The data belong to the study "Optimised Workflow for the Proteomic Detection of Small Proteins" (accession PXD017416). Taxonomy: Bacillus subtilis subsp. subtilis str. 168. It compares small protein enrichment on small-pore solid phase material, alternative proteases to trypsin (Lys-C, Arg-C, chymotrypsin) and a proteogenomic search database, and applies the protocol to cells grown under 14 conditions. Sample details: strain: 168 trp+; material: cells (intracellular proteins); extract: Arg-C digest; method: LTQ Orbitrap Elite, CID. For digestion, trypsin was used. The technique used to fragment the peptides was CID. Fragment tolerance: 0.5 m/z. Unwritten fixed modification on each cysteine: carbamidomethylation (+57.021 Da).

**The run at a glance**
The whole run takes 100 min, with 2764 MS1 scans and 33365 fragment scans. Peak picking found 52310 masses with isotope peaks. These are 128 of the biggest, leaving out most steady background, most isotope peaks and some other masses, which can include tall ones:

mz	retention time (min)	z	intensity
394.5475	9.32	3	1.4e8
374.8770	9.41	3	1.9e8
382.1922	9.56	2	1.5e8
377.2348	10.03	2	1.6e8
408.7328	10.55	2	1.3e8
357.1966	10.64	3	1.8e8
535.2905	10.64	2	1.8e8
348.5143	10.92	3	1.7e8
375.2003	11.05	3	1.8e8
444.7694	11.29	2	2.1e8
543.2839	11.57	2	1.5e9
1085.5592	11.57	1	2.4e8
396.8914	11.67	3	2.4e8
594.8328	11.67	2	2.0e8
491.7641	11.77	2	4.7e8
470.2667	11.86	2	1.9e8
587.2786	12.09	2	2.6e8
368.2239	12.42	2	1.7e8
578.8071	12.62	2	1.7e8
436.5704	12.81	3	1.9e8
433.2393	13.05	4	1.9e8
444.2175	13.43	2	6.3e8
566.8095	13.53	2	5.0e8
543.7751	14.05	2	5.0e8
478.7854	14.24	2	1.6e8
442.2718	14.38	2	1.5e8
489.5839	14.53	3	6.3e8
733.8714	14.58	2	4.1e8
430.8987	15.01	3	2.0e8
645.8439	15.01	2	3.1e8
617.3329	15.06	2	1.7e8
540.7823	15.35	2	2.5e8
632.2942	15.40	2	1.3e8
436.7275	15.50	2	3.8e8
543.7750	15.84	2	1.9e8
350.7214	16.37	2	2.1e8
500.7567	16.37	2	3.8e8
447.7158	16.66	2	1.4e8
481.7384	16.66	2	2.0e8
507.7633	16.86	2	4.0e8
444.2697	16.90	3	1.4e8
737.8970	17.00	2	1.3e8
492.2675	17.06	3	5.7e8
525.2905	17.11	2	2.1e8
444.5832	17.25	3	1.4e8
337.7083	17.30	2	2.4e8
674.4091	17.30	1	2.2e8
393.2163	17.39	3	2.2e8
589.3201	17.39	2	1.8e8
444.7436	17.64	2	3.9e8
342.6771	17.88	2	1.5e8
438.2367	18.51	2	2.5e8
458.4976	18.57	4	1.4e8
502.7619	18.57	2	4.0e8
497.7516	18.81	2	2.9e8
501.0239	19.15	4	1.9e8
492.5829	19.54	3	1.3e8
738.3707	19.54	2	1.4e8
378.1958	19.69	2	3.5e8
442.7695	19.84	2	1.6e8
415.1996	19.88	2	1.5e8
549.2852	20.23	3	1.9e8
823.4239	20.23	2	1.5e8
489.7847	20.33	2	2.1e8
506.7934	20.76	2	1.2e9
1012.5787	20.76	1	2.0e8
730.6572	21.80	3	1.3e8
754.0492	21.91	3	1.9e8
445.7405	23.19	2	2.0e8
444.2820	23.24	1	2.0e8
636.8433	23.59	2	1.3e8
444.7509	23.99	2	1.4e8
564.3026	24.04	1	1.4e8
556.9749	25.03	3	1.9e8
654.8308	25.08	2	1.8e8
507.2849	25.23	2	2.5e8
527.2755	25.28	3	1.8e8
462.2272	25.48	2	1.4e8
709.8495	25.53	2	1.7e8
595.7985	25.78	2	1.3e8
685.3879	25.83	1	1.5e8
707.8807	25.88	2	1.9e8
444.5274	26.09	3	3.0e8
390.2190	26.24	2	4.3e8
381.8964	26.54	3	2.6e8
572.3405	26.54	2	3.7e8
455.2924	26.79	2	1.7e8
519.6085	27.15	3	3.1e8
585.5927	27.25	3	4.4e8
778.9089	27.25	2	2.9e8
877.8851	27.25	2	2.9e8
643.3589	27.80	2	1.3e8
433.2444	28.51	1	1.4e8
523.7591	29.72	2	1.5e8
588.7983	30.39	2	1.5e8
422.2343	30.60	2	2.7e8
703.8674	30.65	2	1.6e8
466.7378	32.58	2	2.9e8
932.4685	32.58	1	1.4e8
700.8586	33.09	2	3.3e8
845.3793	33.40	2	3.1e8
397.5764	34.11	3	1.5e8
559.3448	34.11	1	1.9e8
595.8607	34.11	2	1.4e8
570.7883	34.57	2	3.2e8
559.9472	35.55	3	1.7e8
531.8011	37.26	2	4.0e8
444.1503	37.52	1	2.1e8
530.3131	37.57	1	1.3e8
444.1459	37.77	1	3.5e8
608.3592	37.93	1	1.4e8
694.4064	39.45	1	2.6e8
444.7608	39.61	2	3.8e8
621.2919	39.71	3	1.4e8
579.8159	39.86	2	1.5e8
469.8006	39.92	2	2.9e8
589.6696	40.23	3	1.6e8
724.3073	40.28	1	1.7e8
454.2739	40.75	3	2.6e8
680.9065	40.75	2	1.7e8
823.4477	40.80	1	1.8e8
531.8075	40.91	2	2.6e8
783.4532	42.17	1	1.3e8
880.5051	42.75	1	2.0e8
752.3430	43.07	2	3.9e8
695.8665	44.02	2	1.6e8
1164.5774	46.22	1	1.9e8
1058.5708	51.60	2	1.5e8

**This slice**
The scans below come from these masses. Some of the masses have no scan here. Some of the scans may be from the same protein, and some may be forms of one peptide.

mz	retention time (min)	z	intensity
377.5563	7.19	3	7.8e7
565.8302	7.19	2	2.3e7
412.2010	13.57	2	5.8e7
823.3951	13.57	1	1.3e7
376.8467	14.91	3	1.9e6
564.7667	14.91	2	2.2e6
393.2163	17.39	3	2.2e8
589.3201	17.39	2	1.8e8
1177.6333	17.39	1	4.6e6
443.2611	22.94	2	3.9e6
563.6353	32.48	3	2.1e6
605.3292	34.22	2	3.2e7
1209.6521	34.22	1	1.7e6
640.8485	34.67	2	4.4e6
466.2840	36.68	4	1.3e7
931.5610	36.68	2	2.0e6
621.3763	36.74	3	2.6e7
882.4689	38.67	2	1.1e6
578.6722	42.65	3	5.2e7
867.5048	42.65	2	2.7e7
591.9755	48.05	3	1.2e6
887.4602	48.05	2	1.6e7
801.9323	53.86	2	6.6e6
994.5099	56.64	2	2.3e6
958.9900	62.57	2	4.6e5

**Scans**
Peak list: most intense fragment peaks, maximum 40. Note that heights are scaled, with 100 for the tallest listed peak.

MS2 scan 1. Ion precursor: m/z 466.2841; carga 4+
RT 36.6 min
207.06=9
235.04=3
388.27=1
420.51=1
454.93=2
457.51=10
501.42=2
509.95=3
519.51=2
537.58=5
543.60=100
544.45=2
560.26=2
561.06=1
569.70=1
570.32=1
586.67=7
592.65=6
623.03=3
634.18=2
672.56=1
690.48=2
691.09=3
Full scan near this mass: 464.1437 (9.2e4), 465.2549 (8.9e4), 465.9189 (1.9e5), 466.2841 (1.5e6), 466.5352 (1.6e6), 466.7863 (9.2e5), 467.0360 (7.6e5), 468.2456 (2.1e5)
Identified fragments: [(690.48, "y13++"), (509.95, "y14+++"), (543.60, "y15+++"), (592.65, "y16+++"), (235.04, "b2"), (623.03, "b12-H2O++"), (207.06, "a2")]
Suggested sequence: SFTFITKTPPAAVLLKK, probability 0.99

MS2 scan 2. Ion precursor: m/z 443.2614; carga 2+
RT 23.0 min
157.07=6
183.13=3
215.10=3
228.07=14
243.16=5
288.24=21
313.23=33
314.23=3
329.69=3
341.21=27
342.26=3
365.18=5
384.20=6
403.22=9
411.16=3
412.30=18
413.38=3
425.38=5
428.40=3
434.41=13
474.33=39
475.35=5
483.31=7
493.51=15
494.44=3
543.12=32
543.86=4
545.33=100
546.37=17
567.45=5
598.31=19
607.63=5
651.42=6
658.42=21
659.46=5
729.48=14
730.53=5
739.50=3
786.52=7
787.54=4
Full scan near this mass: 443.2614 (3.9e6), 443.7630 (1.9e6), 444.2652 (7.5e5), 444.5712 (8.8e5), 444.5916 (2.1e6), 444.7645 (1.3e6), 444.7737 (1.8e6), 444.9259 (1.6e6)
Identified fragments: [(288.24, "y2"), (403.22, "y3"), (474.33, "y4"), (545.33, "y5"), (658.42, "y6"), (329.69, "y6++"), (729.48, "y7"), (786.52, "y8"), (228.07, "b3"), (341.21, "b4"), (412.30, "b5"), (483.31, "b6"), (598.31, "b7"), (313.23, "a4"), (434.41, "parent-H2O++"), (413.38, "b5 isotope"), (475.35, "y4 isotope"), (546.37, "y5 isotope"), (659.46, "y6 isotope"), (730.53, "y7 isotope"), (787.54, "y8 isotope")]
Suggested sequence: VGAIAAN(deam)IR, probability 0.99

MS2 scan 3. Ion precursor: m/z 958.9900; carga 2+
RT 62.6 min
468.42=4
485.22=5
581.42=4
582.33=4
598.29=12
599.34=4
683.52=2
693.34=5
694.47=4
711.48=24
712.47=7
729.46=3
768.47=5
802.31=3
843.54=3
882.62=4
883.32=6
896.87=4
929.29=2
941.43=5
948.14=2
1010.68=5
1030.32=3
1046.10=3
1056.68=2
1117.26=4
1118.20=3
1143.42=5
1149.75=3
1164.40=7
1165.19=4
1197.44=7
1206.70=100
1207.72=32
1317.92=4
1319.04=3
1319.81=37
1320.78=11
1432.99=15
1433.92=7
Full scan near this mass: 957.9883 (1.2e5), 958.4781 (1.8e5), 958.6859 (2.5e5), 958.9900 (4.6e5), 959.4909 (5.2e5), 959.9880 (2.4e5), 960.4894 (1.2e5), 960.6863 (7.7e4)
Identified fragments: [(582.33, "y4"), (768.47, "y6"), (1010.68, "y8"), (1206.70, "y10"), (1319.81, "y11"), (1432.99, "y12"), (485.22, "b5"), (598.29, "b6"), (711.48, "b7"), (1149.75, "b11"), (468.42, "b5-NH3"), (581.42, "b6-NH3"), (1317.92, "b13-H2O"), (683.52, "a7"), (599.34, "b6 isotope"), (712.47, "b7 isotope"), (1207.72, "y10 isotope"), (1319.04, "b13-H2O isotope"), (1320.78, "y11 isotope"), (1433.92, "y12 isotope")]
Suggested sequence: DQAGLIIPVEISVYEDR, probability 0.90

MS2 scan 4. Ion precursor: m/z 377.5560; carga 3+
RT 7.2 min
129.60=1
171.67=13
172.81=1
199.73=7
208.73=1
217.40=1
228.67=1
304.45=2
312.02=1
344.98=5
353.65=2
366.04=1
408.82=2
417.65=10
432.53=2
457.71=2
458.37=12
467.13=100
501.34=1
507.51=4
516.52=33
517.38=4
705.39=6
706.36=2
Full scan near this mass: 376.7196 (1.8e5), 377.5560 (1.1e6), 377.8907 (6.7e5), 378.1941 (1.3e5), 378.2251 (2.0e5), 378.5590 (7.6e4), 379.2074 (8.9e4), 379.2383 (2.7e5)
Identified fragments: [(705.39, "y6"), (353.65, "y6++"), (417.65, "y7++"), (467.13, "y8++"), (516.52, "y9++"), (507.51, "y9-H2O++"), (706.36, "y6 isotope")]
Suggested sequence: VVVKGTDKER, probability 0.99

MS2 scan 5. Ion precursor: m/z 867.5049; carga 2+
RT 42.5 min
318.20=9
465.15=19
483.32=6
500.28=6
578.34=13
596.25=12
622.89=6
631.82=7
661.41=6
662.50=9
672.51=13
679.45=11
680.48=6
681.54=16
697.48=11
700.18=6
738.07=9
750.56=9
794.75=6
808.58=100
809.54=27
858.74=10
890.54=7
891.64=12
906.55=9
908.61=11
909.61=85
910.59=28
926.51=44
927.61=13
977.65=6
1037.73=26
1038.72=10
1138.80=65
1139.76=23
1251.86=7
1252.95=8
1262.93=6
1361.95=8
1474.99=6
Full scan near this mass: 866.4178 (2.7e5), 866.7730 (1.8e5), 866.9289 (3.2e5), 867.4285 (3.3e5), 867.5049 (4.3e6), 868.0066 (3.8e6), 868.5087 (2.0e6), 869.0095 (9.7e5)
Identified fragments: [(808.58, "y8"), (909.61, "y9"), (1037.73, "y10"), (1138.80, "y11"), (1251.86, "y12"), (700.18, "y13++"), (750.56, "y14++"), (483.32, "b4"), (596.25, "b5"), (697.48, "b6"), (926.51, "b8"), (631.82, "b12++"), (1361.95, "b13"), (681.54, "b13++"), (1474.99, "b14"), (738.07, "b14++"), (794.75, "b15++"), (891.64, "y9-H2O"), (318.20, "b3-H2O"), (465.15, "b4-H2O"), (578.34, "b5-H2O"), (679.45, "b6-H2O"), (908.61, "b8-H2O"), (622.89, "b12-H2O++"), (858.74, "parent-H2O++"), (680.48, "b6-H2O isotope"), (809.54, "y8 isotope"), (910.59, "y9 isotope"), (927.61, "b8 isotope"), (1038.72, "y10 isotope"), (1139.76, "y11 isotope")]
Suggested sequence: SFTFITKTPPAAVLLK, probability 0.99

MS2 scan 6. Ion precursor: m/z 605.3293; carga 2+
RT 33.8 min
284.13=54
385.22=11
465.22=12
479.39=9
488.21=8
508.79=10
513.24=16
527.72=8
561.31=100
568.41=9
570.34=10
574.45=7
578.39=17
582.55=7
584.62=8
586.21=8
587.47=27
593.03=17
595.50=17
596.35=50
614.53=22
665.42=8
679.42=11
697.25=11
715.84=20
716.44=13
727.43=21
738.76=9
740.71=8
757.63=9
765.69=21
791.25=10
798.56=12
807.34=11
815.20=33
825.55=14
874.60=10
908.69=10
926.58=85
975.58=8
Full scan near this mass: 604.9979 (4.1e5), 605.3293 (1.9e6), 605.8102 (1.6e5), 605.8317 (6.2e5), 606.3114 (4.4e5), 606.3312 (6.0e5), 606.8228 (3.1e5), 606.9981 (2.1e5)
Against scan 5, this peptide measures about 524.35 Da lighter. The peaks in common include that scan's b6 and b8. Shifted by that mass: scan 5's y8 to 284.13 (y3 here), y9 to 385.22 (y4 here), y10 to 513.24 (y5 here), y11 to 614.53 (y6 here), y12 to 727.43 (y7 here).
Identified fragments: [(284.13, "y3"), (385.22, "y4"), (513.24, "y5"), (614.53, "y6"), (727.43, "y7"), (874.60, "y8"), (975.58, "y9"), (488.21, "y9++"), (697.25, "b6"), (825.55, "b7"), (926.58, "b8"), (465.22, "b4-H2O"), (578.39, "b5-H2O"), (679.42, "b6-H2O"), (807.34, "b7-H2O")]
Suggested sequence: SFTFITKTPPA, probability 0.99

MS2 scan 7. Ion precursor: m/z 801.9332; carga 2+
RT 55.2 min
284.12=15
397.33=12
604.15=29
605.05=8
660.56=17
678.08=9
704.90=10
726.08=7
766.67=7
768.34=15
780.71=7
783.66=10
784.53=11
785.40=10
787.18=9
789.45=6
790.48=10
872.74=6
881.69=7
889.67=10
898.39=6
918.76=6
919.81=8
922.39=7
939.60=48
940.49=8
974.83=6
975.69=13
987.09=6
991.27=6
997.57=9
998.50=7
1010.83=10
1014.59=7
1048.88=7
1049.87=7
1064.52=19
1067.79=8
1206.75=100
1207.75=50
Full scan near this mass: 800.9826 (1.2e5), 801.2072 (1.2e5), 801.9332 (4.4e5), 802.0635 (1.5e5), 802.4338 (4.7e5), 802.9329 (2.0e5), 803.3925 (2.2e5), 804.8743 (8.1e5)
Against scan 3, this peptide measures about 314.11 Da lighter. Shared peaks include that scan's y6 and y10. Shifted by that mass: that scan's b6 to 284.12 (b3 here), b7 to 397.33 (b4 here).
Identified fragments: [(768.34, "y6"), (881.69, "y7"), (1206.75, "y10"), (604.15, "y10++"), (660.56, "y11++"), (284.12, "b3"), (397.33, "b4"), (922.39, "b9"), (1207.75, "y10 isotope")]
Suggested sequence: GLIIPVEISVYEDR, probability 0.85

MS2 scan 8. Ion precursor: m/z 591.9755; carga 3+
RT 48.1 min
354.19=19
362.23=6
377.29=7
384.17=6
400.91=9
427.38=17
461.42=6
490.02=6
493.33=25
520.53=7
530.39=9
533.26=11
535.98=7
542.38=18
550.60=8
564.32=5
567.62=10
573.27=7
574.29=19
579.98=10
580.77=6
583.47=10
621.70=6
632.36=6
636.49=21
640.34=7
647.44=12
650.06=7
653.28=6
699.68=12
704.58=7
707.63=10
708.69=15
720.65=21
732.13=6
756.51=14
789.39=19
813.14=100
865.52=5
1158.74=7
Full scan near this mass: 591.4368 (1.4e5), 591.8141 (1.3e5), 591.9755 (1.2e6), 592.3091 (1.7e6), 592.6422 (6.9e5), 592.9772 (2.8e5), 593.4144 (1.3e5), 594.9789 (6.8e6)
Identified fragments: [(377.29, "y3"), (533.26, "y5"), (789.39, "y8"), (354.19, "b4"), (647.44, "b7"), (704.58, "b8"), (493.33, "b11++"), (650.06, "b15++"), (699.68, "b16++"), (756.51, "b17++"), (813.14, "b18++"), (530.39, "b6-H2O")]
Suggested sequence: ANPAPPVGPALGQAGVNIM, probability 0.90

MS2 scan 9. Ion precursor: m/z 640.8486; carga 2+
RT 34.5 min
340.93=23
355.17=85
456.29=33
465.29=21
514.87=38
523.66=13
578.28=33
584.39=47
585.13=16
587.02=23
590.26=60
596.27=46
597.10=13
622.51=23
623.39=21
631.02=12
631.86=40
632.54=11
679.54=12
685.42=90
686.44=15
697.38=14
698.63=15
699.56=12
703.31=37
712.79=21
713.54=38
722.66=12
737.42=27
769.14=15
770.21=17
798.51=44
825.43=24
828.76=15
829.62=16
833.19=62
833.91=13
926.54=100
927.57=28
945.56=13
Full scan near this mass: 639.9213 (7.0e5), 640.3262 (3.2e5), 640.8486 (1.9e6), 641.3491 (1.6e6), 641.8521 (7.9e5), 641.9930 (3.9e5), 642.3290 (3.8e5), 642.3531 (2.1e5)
Compared with scan 6, this peptide measures about 71.04 Da heavier. Recurring here: that scan's b6, b7 and b8. Moved by the same mass: that scan's y3 to 355.17 (y4 here), y4 to 456.29 (y5 here), y5 to 584.39 (y6 here), y6 to 685.42 (y7 here), y7 to 798.51 (y8 here).
Identified fragments: [(355.17, "y4"), (456.29, "y5"), (584.39, "y6"), (685.42, "y7"), (798.51, "y8"), (945.56, "y9"), (596.27, "b5"), (697.38, "b6"), (825.43, "b7"), (926.54, "b8"), (465.29, "b4-H2O"), (578.28, "b5-H2O"), (631.86, "parent-H2O++"), (597.10, "b5 isotope"), (686.44, "y7 isotope")]
Suggested sequence: SFTFITKTPPAA, probability 0.99

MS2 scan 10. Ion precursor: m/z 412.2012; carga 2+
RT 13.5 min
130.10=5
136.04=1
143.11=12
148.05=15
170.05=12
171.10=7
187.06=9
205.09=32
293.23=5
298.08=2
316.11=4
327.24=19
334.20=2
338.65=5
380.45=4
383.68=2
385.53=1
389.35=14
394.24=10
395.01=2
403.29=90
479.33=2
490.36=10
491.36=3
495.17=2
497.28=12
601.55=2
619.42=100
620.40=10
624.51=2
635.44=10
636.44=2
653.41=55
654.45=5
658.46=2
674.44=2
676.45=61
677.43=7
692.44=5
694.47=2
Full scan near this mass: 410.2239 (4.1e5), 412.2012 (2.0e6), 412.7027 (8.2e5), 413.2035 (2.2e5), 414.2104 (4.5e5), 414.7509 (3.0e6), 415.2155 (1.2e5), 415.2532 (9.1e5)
Identified fragments: [(148.05, "y1"), (205.09, "y2"), (334.20, "y3"), (497.28, "y4"), (653.41, "y5"), (383.68, "y6++"), (327.24, "b3"), (490.36, "b4"), (619.42, "b5"), (676.45, "b6"), (130.10, "y1-H2O"), (187.06, "y2-H2O"), (316.11, "y3-H2O"), (635.44, "y5-H2O"), (658.46, "b6-H2O"), (143.11, "a2"), (403.29, "parent-H2O++"), (491.36, "b4 isotope"), (620.40, "b5 isotope"), (636.44, "y5-H2O isotope"), (654.45, "y5 isotope"), (677.43, "b6 isotope")]
Suggested sequence: GIRYEGE, probability 0.99

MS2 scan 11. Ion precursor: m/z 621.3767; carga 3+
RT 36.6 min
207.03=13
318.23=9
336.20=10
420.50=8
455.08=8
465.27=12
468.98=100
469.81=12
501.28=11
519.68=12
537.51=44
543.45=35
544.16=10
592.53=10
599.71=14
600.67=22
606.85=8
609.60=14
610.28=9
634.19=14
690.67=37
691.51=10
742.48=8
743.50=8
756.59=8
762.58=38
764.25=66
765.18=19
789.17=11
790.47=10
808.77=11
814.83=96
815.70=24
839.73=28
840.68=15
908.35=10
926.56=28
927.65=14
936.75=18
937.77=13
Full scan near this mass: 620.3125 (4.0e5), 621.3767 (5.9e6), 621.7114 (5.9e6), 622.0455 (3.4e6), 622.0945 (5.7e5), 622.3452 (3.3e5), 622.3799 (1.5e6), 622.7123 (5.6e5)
Compared with scan 5, the neutral mass is about 128.11 Da heavier. Recurring here: that scan's b8. Moved by the same mass, divided by the ion's charge: that scan's y8 to 936.75 (y9 here), y13++ to 764.25 (y14++ here), y14++ to 814.83 (y15++ here).
Identified fragments: [(501.28, "y4"), (600.67, "y5"), (742.48, "y7"), (839.73, "y8"), (420.50, "y8++"), (936.75, "y9"), (468.98, "y9++"), (519.68, "y10++"), (634.19, "y12++"), (690.67, "y13++"), (764.25, "y14++"), (814.83, "y15++"), (543.45, "y15+++"), (336.20, "b3"), (926.56, "b8"), (318.23, "b3-H2O"), (465.27, "b4-H2O"), (840.68, "y8 isotope"), (927.65, "b8 isotope"), (937.77, "y9 isotope")]
Suggested sequence: SFTFITKTPPAAVLLKK, probability 0.99

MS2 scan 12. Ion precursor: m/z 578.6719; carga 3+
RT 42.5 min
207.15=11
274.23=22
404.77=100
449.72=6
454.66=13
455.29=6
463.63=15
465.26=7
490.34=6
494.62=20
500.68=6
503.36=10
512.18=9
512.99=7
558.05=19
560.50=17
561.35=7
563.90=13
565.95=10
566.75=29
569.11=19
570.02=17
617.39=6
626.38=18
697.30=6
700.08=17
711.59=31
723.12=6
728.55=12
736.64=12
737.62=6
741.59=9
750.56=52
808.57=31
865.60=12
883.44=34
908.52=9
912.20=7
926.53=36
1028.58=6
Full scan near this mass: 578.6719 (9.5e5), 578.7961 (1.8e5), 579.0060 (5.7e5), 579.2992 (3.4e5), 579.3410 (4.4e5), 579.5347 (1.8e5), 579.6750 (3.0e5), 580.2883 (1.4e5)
The same neutral mass as scan 5, in a different charge state and at about the same time. Recurring here: scan 5's b6, b8, y8, y13++ and y14++.
Identified fragments: [(711.59, "y7"), (808.57, "y8"), (404.77, "y8++"), (626.38, "y12++"), (700.08, "y13++"), (750.56, "y14++"), (697.30, "b6"), (926.53, "b8"), (463.63, "b8++"), (512.18, "b9++"), (617.39, "y12-H2O++"), (741.59, "y14-H2O++"), (465.26, "b4-H2O"), (908.52, "b8-H2O"), (503.36, "b9-H2O++"), (207.15, "a2")]
Suggested sequence: SFTFITKTPPAAVLLK, probability 0.99

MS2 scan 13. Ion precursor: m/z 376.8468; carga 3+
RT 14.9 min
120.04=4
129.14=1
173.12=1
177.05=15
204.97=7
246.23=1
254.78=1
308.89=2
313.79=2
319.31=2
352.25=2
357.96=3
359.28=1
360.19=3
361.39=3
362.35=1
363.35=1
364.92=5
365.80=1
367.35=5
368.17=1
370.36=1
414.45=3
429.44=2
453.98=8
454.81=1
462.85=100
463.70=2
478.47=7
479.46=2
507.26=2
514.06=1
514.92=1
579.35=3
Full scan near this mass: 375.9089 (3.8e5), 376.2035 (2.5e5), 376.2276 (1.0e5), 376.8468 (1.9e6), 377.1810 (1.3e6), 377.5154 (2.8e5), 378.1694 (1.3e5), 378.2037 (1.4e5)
Identified fragments: [(360.19, "y3"), (462.85, "y7++"), (357.96, "y8+++"), (204.97, "b2"), (177.05, "a2"), (120.04, "F immonium")]
Suggested sequence: GFCKEFNAR, probability 0.98

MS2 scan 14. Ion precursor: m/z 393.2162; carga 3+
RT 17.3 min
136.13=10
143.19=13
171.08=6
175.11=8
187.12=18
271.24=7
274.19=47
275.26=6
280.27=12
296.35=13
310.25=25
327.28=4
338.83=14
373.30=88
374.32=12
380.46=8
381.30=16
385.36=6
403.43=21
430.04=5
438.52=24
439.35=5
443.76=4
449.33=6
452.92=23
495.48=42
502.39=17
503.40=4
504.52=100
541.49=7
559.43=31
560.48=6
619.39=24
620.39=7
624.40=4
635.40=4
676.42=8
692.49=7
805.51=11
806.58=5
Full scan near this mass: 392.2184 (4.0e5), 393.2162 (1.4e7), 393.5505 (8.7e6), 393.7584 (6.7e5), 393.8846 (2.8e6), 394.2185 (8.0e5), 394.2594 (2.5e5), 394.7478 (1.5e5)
Compared with scan 10, this peptide measures about 354.24 Da heavier. The peaks in common include that scan's b3, b5 and b6. Shifted by that mass: that scan's y1 to 502.39 (y4 here), y2 to 559.43 (y5 here).
Identified fragments: [(175.11, "y1"), (274.19, "y2"), (373.30, "y3"), (187.12, "y3++"), (502.39, "y4"), (559.43, "y5"), (280.27, "y5++"), (504.52, "y8++"), (171.08, "b2"), (327.28, "b3"), (619.39, "b5"), (676.42, "b6"), (338.83, "b6++"), (805.51, "b7"), (403.43, "b7++"), (452.92, "b8++"), (271.24, "y5-H2O++"), (495.48, "y8-H2O++"), (443.76, "b8-H2O++"), (143.19, "a2"), (310.25, "b5++ or b3-NH3"), (136.13, "Y immonium"), (374.32, "y3 isotope"), (503.40, "y4 isotope"), (560.48, "y5 isotope"), (620.39, "b5 isotope"), (806.58, "b7 isotope")]
Suggested sequence: GIRYEGEVVR, probability 0.99

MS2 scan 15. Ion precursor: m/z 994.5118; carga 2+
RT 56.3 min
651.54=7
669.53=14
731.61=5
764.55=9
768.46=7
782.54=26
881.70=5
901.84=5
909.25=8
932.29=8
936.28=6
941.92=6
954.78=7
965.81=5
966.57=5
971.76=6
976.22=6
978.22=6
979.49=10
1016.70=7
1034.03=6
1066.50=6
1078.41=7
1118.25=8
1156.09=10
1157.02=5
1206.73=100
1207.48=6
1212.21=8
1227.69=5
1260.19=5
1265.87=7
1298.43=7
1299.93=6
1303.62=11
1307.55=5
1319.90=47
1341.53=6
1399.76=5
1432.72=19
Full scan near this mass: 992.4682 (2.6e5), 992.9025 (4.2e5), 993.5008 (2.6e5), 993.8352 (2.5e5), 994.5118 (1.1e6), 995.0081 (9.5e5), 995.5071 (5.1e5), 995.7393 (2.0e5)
Against scan 3, this peptide measures about 71.04 Da heavier. The peaks in common include scan 3's y6, y10, y11 and y12. Shifted by that mass: that scan's b6 to 669.53 (b7 here), b7 to 782.54 (b8 here).
Identified fragments: [(768.46, "y6"), (881.70, "y7"), (1206.73, "y10"), (1319.90, "y11"), (1432.72, "y12"), (669.53, "b7"), (782.54, "b8"), (764.55, "b8-H2O")]
Suggested sequence: ADQAGLIIPVEISVYEDR, probability 0.90

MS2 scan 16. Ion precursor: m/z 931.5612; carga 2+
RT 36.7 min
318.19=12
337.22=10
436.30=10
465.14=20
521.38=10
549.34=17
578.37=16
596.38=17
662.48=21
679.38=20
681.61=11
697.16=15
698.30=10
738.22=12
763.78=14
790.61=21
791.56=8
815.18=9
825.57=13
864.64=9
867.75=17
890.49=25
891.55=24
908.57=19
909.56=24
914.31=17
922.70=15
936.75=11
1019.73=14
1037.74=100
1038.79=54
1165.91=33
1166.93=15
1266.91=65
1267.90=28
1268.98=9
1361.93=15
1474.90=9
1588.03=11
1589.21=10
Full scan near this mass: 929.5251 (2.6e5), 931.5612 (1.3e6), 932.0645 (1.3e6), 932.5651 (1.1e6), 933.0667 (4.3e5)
Relative to scan 5, this peptide measures about 128.11 Da heavier. Shared peaks include that scan's b5, b14 and b14++. Shifted by that mass: scan 5's b6 to 825.57 (b7 here), y8 to 936.75 (y9 here), y9 to 1037.74 (y10 here), y10 to 1165.91 (y11 here), y11 to 1266.91 (y12 here).
Identified fragments: [(936.75, "y9"), (1037.74, "y10"), (1165.91, "y11"), (1266.91, "y12"), (596.38, "b5"), (825.57, "b7"), (1474.90, "b14"), (738.22, "b14++"), (1588.03, "b15"), (1019.73, "y10-H2O"), (318.19, "b3-H2O"), (578.37, "b5-H2O"), (679.38, "b6-H2O"), (908.57, "b8-H2O"), (909.56, "b8-NH3"), (681.61, "b13++ or y13-H2O++"), (1361.93, "b13 or y13-H2O"), (922.70, "parent-H2O++"), (1038.79, "y10 isotope"), (1166.93, "y11 isotope"), (1267.90, "y12 isotope"), (1589.21, "b15 isotope")]
Suggested sequence: SFTFITKTPPAAVLLKK, probability 0.99

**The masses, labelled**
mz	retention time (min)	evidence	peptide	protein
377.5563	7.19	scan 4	VVVKGTDKER	rplF
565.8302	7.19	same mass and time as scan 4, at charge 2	VVVKGTDKER	rplF
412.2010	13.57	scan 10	GIRYEGE	rplF
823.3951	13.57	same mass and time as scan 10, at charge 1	GIRYEGE	rplF
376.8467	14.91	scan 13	GFCKEFNAR	rplK
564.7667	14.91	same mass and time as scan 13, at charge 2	GFCKEFNAR	rplK
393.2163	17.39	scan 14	GIRYEGEVVR	rplF
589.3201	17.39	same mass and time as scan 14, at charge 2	GIRYEGEVVR	rplF
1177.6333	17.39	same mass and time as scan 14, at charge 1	GIRYEGEVVR	rplF
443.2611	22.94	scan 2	VGAIAAN(deam)IR	rplF
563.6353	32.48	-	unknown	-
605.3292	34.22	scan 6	SFTFITKTPPA	rplK
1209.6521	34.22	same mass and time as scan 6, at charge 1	SFTFITKTPPA	rplK
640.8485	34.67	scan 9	SFTFITKTPPAA	rplK
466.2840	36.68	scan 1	SFTFITKTPPAAVLLKK	rplK
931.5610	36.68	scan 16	SFTFITKTPPAAVLLKK	rplK
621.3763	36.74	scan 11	SFTFITKTPPAAVLLKK	rplK
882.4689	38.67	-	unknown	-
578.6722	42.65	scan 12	SFTFITKTPPAAVLLK	rplK
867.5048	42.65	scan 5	SFTFITKTPPAAVLLK	rplK
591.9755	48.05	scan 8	ANPAPPVGPALGQAGVNIM	rplK
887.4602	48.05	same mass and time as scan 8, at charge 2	ANPAPPVGPALGQAGVNIM	rplK
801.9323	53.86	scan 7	GLIIPVEISVYEDR	rplK
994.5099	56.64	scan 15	ADQAGLIIPVEISVYEDR	rplK
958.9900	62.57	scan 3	DQAGLIIPVEISVYEDR	rplK

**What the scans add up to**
- Scans 1, 3, 5, 6, 7, 8, 9, 11, 12, 13, 15 and 16: 9 peptides of Large ribosomal subunit protein uL11 (rplK, Q06796). These scans cover residues 18-45 and 47-81 of its 141 residues.
- Scans 2, 4, 10 and 14: 4 peptides of Large ribosomal subunit protein uL6 (rplF, P46898). These scans cover residues 132-150 and 162-171 of its 179 residues.